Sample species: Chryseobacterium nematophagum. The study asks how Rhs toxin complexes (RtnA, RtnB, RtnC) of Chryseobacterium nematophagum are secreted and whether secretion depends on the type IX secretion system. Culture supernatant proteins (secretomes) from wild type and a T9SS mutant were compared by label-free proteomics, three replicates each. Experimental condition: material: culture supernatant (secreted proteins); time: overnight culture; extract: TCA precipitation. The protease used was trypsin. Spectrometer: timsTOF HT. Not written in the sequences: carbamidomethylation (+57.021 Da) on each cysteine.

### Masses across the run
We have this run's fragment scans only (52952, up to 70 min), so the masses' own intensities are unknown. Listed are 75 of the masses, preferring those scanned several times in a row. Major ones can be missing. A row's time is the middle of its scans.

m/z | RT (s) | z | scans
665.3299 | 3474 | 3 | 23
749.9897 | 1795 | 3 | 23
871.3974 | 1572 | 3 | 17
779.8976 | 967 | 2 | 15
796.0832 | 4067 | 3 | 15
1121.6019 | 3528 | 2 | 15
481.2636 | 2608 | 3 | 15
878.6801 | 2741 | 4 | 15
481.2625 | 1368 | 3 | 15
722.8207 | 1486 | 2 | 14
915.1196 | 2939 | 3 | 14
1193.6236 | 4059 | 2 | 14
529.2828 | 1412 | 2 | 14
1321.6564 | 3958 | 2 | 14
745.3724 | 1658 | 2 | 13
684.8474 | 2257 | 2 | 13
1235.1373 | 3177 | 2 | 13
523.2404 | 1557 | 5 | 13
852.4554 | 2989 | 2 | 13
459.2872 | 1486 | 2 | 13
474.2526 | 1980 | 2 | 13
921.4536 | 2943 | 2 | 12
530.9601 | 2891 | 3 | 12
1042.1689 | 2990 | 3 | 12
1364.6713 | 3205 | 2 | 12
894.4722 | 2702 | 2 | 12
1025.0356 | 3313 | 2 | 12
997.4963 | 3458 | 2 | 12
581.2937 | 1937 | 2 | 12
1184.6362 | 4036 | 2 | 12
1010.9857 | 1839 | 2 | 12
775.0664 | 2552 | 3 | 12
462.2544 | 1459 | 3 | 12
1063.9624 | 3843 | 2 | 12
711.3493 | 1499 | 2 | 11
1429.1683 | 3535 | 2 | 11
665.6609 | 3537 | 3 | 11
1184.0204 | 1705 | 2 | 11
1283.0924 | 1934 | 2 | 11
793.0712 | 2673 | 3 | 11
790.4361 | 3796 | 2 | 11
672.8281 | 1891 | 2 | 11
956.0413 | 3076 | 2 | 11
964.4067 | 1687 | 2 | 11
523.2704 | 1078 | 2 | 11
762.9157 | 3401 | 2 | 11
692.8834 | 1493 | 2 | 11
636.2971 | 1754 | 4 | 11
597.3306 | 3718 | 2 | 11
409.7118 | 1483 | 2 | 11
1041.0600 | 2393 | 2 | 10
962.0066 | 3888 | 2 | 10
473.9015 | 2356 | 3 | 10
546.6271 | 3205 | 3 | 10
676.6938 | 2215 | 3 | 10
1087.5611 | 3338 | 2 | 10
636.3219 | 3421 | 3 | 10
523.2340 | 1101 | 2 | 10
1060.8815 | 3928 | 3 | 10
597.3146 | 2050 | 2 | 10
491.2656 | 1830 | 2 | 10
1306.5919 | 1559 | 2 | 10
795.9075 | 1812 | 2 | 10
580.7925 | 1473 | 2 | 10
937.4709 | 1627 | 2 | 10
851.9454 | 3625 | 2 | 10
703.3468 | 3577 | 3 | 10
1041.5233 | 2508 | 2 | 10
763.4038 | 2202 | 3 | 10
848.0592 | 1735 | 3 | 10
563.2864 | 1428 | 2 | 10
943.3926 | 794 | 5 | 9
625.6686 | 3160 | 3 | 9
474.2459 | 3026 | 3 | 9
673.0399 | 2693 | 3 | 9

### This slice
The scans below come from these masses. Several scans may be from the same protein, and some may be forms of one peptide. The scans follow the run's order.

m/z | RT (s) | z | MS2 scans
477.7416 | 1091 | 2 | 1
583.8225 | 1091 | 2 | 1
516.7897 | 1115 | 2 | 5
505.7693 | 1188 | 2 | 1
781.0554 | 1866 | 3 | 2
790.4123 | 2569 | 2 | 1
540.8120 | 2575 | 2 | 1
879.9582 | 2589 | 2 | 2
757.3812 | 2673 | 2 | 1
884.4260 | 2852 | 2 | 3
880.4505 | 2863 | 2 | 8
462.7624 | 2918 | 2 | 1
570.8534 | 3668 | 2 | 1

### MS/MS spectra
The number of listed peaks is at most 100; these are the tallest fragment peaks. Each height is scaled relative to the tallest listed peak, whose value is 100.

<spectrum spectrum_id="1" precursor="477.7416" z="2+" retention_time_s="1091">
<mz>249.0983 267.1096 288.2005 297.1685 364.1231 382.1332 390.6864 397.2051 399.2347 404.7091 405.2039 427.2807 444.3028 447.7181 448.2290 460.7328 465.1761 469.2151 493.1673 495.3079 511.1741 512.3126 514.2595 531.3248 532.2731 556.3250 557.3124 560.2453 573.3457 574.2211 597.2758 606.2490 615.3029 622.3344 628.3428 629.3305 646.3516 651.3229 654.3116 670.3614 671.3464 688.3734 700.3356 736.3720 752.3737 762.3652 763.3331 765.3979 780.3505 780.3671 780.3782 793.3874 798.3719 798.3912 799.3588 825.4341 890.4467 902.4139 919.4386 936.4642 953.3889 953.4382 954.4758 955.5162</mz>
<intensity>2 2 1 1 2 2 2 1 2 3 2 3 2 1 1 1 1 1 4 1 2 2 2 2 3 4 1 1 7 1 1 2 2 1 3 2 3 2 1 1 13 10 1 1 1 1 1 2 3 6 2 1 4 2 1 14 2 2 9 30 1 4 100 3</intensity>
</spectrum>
Proposed peptide: EHDELRR
Confidence: firm, 99%
Explained peaks:
249.10 b2-H2O
267.11 b2
364.12 b3-H2O
382.13 b3
390.69 b6++
399.23 int ELR
404.71 y6-NH3++
427.28 y3-NH3
444.30 y3
493.17 b4-H2O
511.17 b4
514.26 int DELR
556.33 y4-NH3
573.35 y4
606.25 b5-H2O
670.36 y5-H2O
671.35 y5-NH3
688.37 y5
752.37 a6
762.37 b6-H2O
763.33 b6-NH3
780.37 b6
825.43 y6
954.48 prec

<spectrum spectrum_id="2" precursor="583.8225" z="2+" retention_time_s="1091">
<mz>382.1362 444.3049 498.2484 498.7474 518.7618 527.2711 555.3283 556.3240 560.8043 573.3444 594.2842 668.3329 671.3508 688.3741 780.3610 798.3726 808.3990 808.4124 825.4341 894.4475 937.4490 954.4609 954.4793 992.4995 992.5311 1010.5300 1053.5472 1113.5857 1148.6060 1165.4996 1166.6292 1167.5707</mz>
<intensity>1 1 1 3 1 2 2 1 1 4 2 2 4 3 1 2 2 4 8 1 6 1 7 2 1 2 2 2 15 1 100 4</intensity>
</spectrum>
Relative to scan 1, the neutral mass is about 212.16 Da heavier. The peaks in common include that scan's y3, y4, y5 and y6. Moved by the same mass: scan 1's b3 to 594.28 (b5 here), b6 to 992.53 (b8 here).
Proposed peptide: IVEHDELRR
Confidence: firm, 99%
Explained peaks:
382.14 int EHD
444.30 y3
518.76 y8-NH3++
527.27 y8++
555.33 y4-H2O
556.32 y4-NH3
573.34 y4
594.28 b5
671.35 y5-NH3
688.37 y5
808.41 y6-NH3
825.43 y6
937.45 y7-NH3
954.48 y7
992.53 b8
1053.55 y8
1166.63 prec

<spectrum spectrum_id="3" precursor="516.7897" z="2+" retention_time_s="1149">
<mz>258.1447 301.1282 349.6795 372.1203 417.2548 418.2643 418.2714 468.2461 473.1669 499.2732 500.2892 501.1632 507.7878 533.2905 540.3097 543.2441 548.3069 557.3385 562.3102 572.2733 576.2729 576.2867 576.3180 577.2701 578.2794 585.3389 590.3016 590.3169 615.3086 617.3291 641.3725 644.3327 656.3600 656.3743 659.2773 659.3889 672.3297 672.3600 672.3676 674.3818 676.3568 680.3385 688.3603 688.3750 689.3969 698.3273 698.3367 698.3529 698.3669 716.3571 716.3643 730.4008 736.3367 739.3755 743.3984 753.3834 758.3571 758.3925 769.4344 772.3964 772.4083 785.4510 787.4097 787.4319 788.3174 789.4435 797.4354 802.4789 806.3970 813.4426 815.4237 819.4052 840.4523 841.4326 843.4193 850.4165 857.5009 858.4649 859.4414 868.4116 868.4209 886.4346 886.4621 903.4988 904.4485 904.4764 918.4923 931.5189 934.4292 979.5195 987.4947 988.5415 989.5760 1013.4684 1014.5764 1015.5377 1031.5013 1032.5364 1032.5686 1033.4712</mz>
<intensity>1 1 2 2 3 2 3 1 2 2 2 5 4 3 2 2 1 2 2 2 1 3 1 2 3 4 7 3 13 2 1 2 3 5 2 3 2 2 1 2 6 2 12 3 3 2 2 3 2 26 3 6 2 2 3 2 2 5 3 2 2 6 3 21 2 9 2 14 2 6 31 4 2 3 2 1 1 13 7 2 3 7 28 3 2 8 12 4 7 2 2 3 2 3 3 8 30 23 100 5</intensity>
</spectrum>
Proposed peptide: TEIRDTVAK
Confidence: firm, 99%
Explained peaks:
258.14 y5-H2O++
349.68 b6-H2O++
418.26 y4
507.79 prec-H2O++
533.29 y5
615.31 b5
672.37 y6-NH3
688.36 a6
689.40 y6
698.35 b6-H2O
716.36 b6
785.45 y7-NH3
787.43 a7
802.48 y7
815.42 b7
858.46 a8
886.46 b8
931.52 y8
1032.57 prec

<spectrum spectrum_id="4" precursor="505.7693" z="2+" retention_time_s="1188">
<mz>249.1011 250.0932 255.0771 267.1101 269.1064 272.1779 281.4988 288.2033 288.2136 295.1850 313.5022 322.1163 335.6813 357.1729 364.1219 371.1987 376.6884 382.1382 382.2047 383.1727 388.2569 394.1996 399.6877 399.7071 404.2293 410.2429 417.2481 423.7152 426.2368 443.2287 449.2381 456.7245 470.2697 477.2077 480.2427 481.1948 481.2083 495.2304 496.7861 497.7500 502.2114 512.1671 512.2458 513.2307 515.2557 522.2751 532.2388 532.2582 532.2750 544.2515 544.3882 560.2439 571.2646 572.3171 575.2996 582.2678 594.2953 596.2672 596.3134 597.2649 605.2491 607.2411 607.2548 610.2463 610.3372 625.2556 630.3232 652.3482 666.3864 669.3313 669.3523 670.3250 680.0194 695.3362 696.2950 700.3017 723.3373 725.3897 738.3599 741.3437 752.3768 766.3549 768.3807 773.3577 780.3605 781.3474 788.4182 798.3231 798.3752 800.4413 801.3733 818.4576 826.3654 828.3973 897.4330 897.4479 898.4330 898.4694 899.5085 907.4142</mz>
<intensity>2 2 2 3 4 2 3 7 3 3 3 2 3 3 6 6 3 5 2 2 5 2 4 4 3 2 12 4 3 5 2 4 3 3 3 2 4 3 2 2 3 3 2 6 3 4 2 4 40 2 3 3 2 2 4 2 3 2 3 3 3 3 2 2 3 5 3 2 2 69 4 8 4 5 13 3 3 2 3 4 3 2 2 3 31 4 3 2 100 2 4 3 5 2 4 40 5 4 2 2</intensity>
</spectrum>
Relative to scan 2, this peptide measures about 156.11 Da lighter. Shared peaks include that scan's b5. Moved by the same mass: that scan's y3 to 288.20 (y2 here), y4 to 417.25 (y3 here), y5 to 532.28 (y4 here), y6 to 669.33 (y5 here), y7 to 798.38 (y6 here).
Proposed peptide: IVEHDELR
Confidence: firm, 99%
Explained peaks:
249.10 int EH-H2O
267.11 int EH
288.20 y2
382.14 int EHD
399.69 y6++
417.25 y3
481.21 int VEHD
515.26 y4-NH3
532.28 y4
594.30 b5
669.33 y5
695.34 a6
723.34 b6
780.36 y6-H2O
781.35 y6-NH3
798.38 y6
897.45 y7

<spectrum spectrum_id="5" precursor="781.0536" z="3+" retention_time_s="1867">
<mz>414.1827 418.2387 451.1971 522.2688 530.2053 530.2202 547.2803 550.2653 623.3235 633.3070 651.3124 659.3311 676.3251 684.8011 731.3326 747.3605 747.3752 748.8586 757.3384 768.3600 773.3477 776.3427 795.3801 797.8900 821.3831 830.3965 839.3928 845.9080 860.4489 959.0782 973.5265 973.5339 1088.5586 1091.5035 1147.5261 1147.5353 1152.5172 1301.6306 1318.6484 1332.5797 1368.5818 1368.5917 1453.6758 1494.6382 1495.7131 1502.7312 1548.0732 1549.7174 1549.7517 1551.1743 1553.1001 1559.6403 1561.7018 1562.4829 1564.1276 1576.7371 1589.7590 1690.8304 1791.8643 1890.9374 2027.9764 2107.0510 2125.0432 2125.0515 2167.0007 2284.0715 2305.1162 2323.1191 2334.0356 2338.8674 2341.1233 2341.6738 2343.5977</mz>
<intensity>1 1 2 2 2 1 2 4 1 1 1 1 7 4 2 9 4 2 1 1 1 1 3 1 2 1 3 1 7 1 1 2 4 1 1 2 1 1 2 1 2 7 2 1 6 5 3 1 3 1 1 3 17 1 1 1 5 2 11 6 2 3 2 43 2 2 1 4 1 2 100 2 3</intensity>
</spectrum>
Proposed peptide: SEPHVTTSPSTEDLLAEEKDR
Confidence: firm, 99%
Explained peaks:
418.24 y3
451.20 b4
522.27 a5
547.28 y4
550.27 b5
633.31 b6-H2O
651.31 b6
676.33 y5
684.80 b13++
747.36 y6
795.38 y14++
797.89 b15++
821.38 b8-H2O
839.39 b8
845.91 y15++
860.45 y7
973.53 y8
1088.56 y9
1301.63 y11-NH3
1318.65 y11
1368.59 b13
1502.73 y13
1576.74 b15-H2O
1589.76 y14
1690.83 y15
1791.86 y16
1890.94 y17
2027.98 y18
2107.05 y19-H2O
2125.04 y19
2167.00 b20
2341.12 prec

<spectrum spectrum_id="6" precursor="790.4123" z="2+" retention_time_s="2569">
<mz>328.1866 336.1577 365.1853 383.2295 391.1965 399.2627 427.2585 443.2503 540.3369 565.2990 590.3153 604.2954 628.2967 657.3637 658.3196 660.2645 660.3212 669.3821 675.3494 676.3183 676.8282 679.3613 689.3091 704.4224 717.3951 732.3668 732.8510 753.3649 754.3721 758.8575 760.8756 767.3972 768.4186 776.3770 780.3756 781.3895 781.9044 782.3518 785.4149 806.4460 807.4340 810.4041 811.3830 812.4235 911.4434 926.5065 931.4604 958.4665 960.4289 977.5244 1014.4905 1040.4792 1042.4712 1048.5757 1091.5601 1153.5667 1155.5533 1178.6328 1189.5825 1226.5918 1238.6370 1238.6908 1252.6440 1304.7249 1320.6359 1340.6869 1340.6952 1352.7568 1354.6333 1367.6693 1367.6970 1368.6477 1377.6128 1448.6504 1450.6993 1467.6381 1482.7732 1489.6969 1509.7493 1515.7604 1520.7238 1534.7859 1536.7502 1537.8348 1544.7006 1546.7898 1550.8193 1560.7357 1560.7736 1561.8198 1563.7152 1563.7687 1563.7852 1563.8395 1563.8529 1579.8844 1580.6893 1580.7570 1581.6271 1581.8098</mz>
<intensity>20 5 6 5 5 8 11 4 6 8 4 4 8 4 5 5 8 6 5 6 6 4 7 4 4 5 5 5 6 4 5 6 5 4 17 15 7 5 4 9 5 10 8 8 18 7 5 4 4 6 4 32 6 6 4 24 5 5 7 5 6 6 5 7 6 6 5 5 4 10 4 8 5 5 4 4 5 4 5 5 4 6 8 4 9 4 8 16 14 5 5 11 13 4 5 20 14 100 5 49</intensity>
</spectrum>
Proposed peptide: IVDVIETGYTLNDK
Confidence: firm, 99%
Explained peaks:
328.19 b3
399.26 a4
427.26 b4
540.34 b5
590.32 y5
669.38 b6
753.36 y6
781.90 prec-NH3++
810.40 y7
911.44 y8
1040.48 y9
1091.56 b10
1153.57 y10
1252.64 y11
1367.67 y12

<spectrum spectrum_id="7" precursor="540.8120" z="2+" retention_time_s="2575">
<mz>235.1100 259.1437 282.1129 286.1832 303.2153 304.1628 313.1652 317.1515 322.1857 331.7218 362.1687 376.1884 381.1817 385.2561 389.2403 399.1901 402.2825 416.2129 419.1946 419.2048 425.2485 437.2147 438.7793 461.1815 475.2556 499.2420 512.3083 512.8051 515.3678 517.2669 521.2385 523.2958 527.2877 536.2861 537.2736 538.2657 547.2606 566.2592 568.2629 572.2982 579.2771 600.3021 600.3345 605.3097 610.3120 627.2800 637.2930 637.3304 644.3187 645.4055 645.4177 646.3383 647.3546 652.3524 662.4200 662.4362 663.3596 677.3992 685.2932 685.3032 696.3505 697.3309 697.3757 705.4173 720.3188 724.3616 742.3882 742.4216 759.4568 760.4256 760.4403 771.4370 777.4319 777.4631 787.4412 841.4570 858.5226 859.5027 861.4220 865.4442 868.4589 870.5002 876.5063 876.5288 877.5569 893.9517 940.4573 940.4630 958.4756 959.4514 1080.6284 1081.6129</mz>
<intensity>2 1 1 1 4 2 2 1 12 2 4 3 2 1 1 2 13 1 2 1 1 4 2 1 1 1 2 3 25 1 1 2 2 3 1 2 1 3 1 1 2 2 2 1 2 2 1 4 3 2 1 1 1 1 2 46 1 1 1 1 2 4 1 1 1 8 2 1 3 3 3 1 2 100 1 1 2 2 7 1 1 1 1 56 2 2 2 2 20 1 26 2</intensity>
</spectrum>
Proposed peptide: GFVDFIVKR
Confidence: firm, 99%
Explained peaks:
286.18 y2-NH3
303.22 y2
304.16 b3
331.72 y5++
376.19 int DFI
385.26 y3-NH3
389.24 y6++
402.28 y3
419.19 b4
475.26 int VDFI
512.31 y8++
512.81 y8++ isotope
515.37 y4
538.27 a5
566.26 b5
645.41 y5-NH3
662.44 y5
759.46 y6-H2O
760.44 y6-NH3
777.46 y6
858.52 y7-H2O
859.50 y7-NH3
876.53 y7
1080.63 prec

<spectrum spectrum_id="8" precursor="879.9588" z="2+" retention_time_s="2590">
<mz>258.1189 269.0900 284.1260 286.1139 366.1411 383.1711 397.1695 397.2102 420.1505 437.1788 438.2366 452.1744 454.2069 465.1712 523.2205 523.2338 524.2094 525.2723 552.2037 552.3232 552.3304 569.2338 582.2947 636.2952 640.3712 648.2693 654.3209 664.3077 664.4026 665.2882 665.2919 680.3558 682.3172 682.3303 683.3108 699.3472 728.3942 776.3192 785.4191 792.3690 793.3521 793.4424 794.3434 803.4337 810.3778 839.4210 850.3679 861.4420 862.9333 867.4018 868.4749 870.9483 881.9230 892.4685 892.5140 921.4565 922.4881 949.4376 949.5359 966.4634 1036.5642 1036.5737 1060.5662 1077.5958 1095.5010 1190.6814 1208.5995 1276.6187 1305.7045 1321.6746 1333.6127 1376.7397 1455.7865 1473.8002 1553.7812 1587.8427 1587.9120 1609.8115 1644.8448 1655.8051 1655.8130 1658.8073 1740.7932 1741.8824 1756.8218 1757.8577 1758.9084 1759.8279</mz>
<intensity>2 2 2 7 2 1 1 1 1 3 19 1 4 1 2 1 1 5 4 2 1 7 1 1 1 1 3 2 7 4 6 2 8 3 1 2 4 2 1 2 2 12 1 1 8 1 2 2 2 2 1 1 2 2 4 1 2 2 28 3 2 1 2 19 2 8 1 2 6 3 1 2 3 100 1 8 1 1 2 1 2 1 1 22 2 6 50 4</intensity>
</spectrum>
Proposed peptide: NGNPADLQGVELIYQK
Confidence: firm, 99%
Explained peaks:
258.12 a3
269.09 b3-NH3
284.13 int PAD
286.11 b3
366.14 b4-NH3
383.17 b4
397.21 int PADL
437.18 b5-NH3
438.24 y3
454.21 b5
552.20 b6-NH3
569.23 b6
654.32 a7
664.31 b7-H2O
664.40 y5
665.29 b7-NH3
680.36 y12-NH3++
682.32 b7
728.39 y13-H2O++
785.42 y14-H2O++
792.37 b8-H2O
793.35 b8-NH3
793.44 y6
810.38 b8
850.37 b9-NH3
867.40 b9
870.95 prec-H2O++
892.51 y7
949.44 b10-NH3
949.54 y8
966.46 b10
1060.57 y9-NH3
1077.60 y9
1095.50 b11
1190.68 y10
1208.60 b12
1305.70 y11
1321.67 b13
1376.74 y12
1455.79 y13-H2O
1473.80 y13
1587.84 y14
1644.84 y15
1758.91 prec

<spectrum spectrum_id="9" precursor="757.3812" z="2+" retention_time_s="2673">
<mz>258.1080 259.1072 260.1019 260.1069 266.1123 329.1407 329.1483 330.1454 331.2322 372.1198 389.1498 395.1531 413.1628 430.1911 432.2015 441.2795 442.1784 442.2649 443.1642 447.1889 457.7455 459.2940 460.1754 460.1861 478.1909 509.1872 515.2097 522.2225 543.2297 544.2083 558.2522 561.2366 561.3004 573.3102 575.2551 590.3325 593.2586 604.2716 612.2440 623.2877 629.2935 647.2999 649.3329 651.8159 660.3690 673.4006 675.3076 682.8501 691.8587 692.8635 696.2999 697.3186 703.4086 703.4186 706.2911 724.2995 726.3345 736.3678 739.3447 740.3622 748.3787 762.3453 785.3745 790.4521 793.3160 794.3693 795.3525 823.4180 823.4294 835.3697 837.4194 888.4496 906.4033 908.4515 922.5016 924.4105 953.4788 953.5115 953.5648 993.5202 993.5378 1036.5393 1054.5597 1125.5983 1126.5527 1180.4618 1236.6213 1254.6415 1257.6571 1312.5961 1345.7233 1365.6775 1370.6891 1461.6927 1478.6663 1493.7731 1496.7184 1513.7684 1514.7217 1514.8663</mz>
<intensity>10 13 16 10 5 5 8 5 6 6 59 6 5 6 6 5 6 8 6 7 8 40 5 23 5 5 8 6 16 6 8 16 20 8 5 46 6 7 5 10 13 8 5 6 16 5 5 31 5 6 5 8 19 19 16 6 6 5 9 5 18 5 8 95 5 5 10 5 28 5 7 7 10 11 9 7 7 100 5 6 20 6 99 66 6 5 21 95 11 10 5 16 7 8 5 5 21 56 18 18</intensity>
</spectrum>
Proposed peptide: MQEATYSLMQLAK
Confidence: firm, 99%
Explained peaks:
258.11 int QE
260.11 b2
329.15 int QEA
331.23 y3
372.12 b3-NH3
389.15 b3
430.19 int QEAT
441.28 y4-H2O
442.18 b4-H2O
442.26 y4-NH3
443.16 b4-NH3
459.29 y4
460.19 b4
543.23 b5-H2O
544.21 b5-NH3
561.24 b5
573.31 y5-NH3
590.33 y5
682.85 y12-H2O++
691.86 y12++
696.30 a6
703.42 y6
706.29 b6-H2O
724.30 b6
748.38 prec-H2O++
790.45 y7
793.32 b7-H2O
906.40 b8-H2O
924.41 b8
953.51 y8
1036.54 y9-H2O
1054.56 y9
1125.60 y10
1236.62 y11-H2O
1254.64 y11
1365.68 y12-NH3

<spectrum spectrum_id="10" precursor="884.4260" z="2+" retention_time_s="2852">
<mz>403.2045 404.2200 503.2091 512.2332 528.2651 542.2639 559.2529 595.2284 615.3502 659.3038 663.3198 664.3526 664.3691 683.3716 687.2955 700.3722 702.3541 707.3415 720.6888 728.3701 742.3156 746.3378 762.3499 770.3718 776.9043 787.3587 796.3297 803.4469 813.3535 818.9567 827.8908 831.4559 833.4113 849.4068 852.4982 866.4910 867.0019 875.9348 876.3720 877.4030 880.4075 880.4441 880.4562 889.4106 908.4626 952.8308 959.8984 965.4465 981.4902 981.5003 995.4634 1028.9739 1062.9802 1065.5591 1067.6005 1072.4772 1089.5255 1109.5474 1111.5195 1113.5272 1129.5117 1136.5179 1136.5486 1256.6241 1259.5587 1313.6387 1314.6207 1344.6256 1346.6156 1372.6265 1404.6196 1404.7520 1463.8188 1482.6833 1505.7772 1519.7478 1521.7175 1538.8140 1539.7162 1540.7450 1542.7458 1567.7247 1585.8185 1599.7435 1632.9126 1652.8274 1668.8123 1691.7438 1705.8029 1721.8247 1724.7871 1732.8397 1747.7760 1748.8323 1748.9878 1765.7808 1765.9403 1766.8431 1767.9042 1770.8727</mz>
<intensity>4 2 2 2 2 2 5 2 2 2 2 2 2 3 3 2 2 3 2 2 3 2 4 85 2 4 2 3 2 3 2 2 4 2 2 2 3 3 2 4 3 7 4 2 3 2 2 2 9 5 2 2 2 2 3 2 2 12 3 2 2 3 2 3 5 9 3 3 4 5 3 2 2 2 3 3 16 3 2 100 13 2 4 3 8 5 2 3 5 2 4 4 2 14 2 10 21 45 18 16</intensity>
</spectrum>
Proposed peptide: DLPEGFQTSEFLQEK
Confidence: firm, 99%
Explained peaks:
404.22 y3
512.23 b5
559.25 int PEGFQ
659.30 b6
664.37 y5
770.37 y13++
787.36 b7
880.44 y7
981.49 y8
1109.55 y9
1256.62 y10
1313.64 y11
1346.62 b12-H2O
1521.72 y13-H2O
1539.72 y13
1652.83 y14

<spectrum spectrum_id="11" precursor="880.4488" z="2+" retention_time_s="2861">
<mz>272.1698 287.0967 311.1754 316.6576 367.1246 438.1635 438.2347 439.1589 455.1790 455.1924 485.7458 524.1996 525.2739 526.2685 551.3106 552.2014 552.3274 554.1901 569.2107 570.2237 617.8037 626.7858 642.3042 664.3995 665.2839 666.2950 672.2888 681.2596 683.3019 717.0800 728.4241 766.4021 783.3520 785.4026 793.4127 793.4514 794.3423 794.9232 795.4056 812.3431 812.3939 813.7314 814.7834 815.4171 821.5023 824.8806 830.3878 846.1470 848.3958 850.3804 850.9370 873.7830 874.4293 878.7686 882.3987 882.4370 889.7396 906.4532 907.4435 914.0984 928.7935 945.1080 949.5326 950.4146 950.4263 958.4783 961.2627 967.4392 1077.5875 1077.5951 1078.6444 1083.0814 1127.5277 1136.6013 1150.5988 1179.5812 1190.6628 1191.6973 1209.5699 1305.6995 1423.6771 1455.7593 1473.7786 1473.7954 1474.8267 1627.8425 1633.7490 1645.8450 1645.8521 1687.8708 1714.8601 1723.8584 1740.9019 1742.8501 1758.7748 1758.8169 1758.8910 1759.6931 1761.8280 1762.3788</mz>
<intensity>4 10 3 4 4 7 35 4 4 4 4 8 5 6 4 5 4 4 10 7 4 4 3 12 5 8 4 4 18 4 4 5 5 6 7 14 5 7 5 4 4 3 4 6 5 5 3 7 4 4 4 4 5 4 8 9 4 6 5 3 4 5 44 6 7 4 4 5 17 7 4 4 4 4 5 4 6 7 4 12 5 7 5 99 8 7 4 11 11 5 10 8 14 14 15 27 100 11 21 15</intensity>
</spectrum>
Compared with scan 8, the neutral mass is about 0.98 Da heavier. The peaks in common include that scan's y3, y5, y6, y8, y9, y10, y11 and y13. Moved by the same mass: that scan's b3 to 287.10, b5 to 455.19, b6 to 570.22, b7 to 683.30, b10 to 967.44.
Proposed peptide: NGN(deam)PADLQGVELIYQK
Confidence: good, 85%
Runners-up: N(deam)GNPADLQGVELIYQK [speculative, 15%]
These differ only in where the modification sits.
Explained peaks for the first candidate:
287.10 b3
367.12 b4-NH3
438.16 b5-NH3
438.23 y3
455.19 b5
551.31 y4
552.20 b6-H2O
570.22 b6
664.40 y5
665.28 b7-H2O
683.30 b7
793.45 y6
794.34 b8-NH3
794.92 y14++
850.38 b9-H2O
949.53 y8
950.43 b10-NH3
967.44 b10
1077.60 y9
1190.66 y10
1209.57 b12
1305.70 y11
1455.76 y13-H2O
1473.80 y13
1627.84 y15-H2O
1645.85 y15

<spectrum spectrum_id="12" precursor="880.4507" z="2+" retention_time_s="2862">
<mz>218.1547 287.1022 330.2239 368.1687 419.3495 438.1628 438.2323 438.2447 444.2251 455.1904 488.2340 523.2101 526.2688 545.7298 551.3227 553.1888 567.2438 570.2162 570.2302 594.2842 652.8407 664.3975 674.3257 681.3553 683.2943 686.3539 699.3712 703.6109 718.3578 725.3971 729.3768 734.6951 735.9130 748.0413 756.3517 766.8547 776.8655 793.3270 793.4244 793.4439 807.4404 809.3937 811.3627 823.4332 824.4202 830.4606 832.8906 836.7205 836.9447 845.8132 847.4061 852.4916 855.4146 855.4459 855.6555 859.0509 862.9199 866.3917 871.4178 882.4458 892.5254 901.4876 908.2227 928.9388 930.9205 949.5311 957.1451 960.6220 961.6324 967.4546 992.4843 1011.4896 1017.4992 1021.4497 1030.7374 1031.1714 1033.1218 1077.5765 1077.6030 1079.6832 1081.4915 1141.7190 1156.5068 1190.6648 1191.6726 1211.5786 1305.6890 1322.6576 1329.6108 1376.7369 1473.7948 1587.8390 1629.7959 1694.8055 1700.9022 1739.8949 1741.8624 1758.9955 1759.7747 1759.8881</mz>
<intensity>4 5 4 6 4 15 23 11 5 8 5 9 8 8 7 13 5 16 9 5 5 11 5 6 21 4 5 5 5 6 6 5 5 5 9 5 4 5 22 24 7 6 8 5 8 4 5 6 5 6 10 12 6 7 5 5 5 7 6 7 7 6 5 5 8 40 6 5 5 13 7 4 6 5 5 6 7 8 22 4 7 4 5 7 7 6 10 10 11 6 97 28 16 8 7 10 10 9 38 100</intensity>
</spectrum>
Same precursor as scan 11 and at about the same time. A modification may sit on another residue here, which would move the fragments between the two sites. The peaks in common include that scan's y4, y5, y6, y8, y9, y10, y11 and y13.
Proposed peptide: N(deam)GNPADLQGVELIYQK
Confidence: fair, 70%
Runners-up: NGN(deam)PADLQGVELIYQK [speculative, 25%]
These differ only in where the modification sits.
Explained peaks for the first candidate:
287.10 b3
438.16 b5-NH3
438.23 y3
455.19 b5
551.32 y4
553.19 b6-NH3
570.22 b6
664.40 y5
683.29 b7
793.44 y6
811.36 b8
892.53 y7
949.53 y8
967.45 b10
1077.60 y9
1190.66 y10
1191.67 y10 isotope
1305.69 y11
1322.66 b13
1376.74 y12
1473.79 y13
1587.84 y14
1759.89 prec

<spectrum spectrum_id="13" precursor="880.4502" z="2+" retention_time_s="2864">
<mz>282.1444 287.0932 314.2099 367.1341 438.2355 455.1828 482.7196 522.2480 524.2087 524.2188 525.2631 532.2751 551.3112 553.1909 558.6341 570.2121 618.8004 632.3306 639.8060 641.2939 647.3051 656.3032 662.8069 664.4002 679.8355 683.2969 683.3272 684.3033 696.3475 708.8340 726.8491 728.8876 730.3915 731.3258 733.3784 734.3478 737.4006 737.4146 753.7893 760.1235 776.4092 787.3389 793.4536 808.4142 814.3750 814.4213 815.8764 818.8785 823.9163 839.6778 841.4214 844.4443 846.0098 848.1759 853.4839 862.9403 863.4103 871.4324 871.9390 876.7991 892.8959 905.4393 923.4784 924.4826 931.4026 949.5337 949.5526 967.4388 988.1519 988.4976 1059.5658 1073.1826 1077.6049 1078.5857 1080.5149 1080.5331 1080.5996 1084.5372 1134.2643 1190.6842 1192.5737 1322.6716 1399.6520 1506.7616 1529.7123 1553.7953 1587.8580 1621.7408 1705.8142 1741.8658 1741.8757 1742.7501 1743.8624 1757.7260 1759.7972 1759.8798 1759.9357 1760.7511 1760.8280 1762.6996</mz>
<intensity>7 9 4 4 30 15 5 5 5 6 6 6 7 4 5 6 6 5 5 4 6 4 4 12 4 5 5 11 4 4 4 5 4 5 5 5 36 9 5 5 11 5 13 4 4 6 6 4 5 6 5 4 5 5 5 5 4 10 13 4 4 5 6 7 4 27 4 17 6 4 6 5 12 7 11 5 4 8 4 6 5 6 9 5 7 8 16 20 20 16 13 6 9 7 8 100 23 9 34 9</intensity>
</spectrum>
The same precursor as scan 11 and at about the same time. A modification may sit on another residue here, which would move the fragments between the two sites. Recurring here: that scan's b10, y3, y4, y5, y6, y8, y9 and y10.
Proposed peptide: N(deam)GNPADLQGVELIYQK
Confidence: fair, 80%
Runners-up: NGN(deam)PADLQGVELIYQK [speculative, 15%]
These differ only in where the modification sits.
Explained peaks for the first candidate:
287.09 b3
438.24 y3
455.18 b5
525.26 int PADLQ
551.31 y4
553.19 b6-NH3
570.21 b6
664.40 y5
683.30 b7
728.89 y13-NH3++
737.40 y13++
776.41 y6-NH3
793.45 y6
814.42 y15-NH3++
871.43 prec-H2O++
871.94 prec-NH3++
949.53 y8
967.44 b10
1059.57 y9-H2O
1077.60 y9
1190.68 y10
1322.67 b13
1587.86 y14
1759.88 prec

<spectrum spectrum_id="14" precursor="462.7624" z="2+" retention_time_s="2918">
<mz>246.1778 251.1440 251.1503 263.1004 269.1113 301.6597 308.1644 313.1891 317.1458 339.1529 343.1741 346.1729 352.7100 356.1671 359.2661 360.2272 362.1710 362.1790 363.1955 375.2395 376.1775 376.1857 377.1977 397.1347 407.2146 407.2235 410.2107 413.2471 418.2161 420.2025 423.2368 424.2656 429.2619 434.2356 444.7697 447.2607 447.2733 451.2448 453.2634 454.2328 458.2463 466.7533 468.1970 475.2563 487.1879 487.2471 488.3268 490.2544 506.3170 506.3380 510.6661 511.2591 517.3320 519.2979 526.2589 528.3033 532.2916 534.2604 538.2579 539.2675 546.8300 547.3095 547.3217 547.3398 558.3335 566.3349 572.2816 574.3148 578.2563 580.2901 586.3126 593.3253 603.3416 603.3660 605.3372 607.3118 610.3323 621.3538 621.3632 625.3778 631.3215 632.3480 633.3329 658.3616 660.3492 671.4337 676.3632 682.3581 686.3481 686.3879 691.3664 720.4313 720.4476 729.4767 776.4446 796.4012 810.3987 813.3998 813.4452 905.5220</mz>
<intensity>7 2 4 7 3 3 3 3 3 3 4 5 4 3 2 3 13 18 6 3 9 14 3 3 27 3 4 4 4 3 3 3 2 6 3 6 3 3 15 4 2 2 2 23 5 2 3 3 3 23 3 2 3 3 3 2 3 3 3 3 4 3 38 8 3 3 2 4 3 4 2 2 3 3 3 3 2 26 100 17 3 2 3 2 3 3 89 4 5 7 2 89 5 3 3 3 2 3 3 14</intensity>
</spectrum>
Relative to scan 7, this peptide measures about 156.10 Da lighter. Shifted by that mass: that scan's y4 to 359.27 (y3 here), y5 to 506.34 (y4 here), y6 to 621.36 (y5 here), y7 to 720.43 (y6 here).
Proposed peptide: GFVDFIVK
Confidence: firm, 98%
Explained peaks:
359.27 y3
360.23 int FIV
362.17 int FVD
376.19 int DFI
475.26 int VDFI
488.33 y4-H2O
506.34 y4
621.36 y5
720.43 y6

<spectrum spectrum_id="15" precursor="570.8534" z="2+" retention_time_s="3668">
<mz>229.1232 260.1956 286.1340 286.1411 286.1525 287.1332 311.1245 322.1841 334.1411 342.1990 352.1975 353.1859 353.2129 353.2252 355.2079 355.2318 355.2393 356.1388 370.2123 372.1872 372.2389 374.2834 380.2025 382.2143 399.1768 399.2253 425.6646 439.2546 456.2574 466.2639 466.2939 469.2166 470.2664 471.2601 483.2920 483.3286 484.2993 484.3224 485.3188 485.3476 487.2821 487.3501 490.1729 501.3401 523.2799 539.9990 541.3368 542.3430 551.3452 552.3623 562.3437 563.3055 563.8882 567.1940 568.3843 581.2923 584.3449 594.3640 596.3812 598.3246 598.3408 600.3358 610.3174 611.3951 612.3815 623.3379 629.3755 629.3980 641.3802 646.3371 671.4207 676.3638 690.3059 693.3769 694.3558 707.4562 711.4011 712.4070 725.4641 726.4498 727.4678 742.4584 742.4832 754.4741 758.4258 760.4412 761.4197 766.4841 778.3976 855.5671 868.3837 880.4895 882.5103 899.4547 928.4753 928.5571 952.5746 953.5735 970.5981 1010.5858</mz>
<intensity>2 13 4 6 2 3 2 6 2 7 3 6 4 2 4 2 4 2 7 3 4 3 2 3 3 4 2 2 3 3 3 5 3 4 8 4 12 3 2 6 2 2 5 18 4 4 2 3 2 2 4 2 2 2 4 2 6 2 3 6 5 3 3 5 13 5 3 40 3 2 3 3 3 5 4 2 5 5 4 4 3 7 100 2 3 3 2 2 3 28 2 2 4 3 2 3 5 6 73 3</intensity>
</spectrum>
Proposed peptide: GLDILQQILK
Confidence: firm, 99%
Explained peaks:
260.20 y2
286.14 b3
355.23 int ILQ
399.23 b4
483.29 int ILQQ
483.33 y4-H2O
501.34 y4
542.34 y9++
562.34 prec-NH3++
623.34 b6-NH3
629.40 y5
725.46 y6-NH3
742.48 y6
855.57 y7
952.57 y8-H2O
953.57 y8-NH3
970.60 y8

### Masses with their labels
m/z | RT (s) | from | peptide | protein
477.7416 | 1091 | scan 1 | EHDELRR | accD
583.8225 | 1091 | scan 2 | IVEHDELRR | accD
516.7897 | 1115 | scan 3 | TEIRDTVAK | accD
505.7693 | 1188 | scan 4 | IVEHDELR | accD
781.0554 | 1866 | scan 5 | SEPHVTTSPSTEDLLAEEKDR | grpE
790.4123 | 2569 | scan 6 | IVDVIETGYTLNDK | grpE
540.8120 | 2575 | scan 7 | GFVDFIVKR | accD
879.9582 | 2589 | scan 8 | NGNPADLQGVELIYQK | grpE
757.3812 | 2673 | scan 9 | MQEATYSLMQLAK | accD
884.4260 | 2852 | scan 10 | DLPEGFQTSEFLQEK | accD
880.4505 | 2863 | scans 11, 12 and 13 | NGN(deam)PADLQGVELIYQK (site uncertain) | grpE
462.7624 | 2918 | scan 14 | GFVDFIVK | accD
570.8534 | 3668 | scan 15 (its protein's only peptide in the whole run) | GLDILQQILK | WbqC family protein (A0A3M7L9A8) (rests on one peptide)

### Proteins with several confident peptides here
- Scans 1, 2, 3, 4, 7, 9, 10 and 14: 8 peptides of Acetyl-coenzyme A carboxylase carboxyl transferase subunit beta (accD, A0A3M7LE86). These scans cover residues 36-44, 170-182 and 243-275 of its 284 residues.
- Scans 5, 6, 8, 11, 12 and 13: 3 peptides of Protein GrpE (grpE, A0A3M7L9C8). These scans cover residues 25-45, 96-111 and 154-167 of its 178 residues.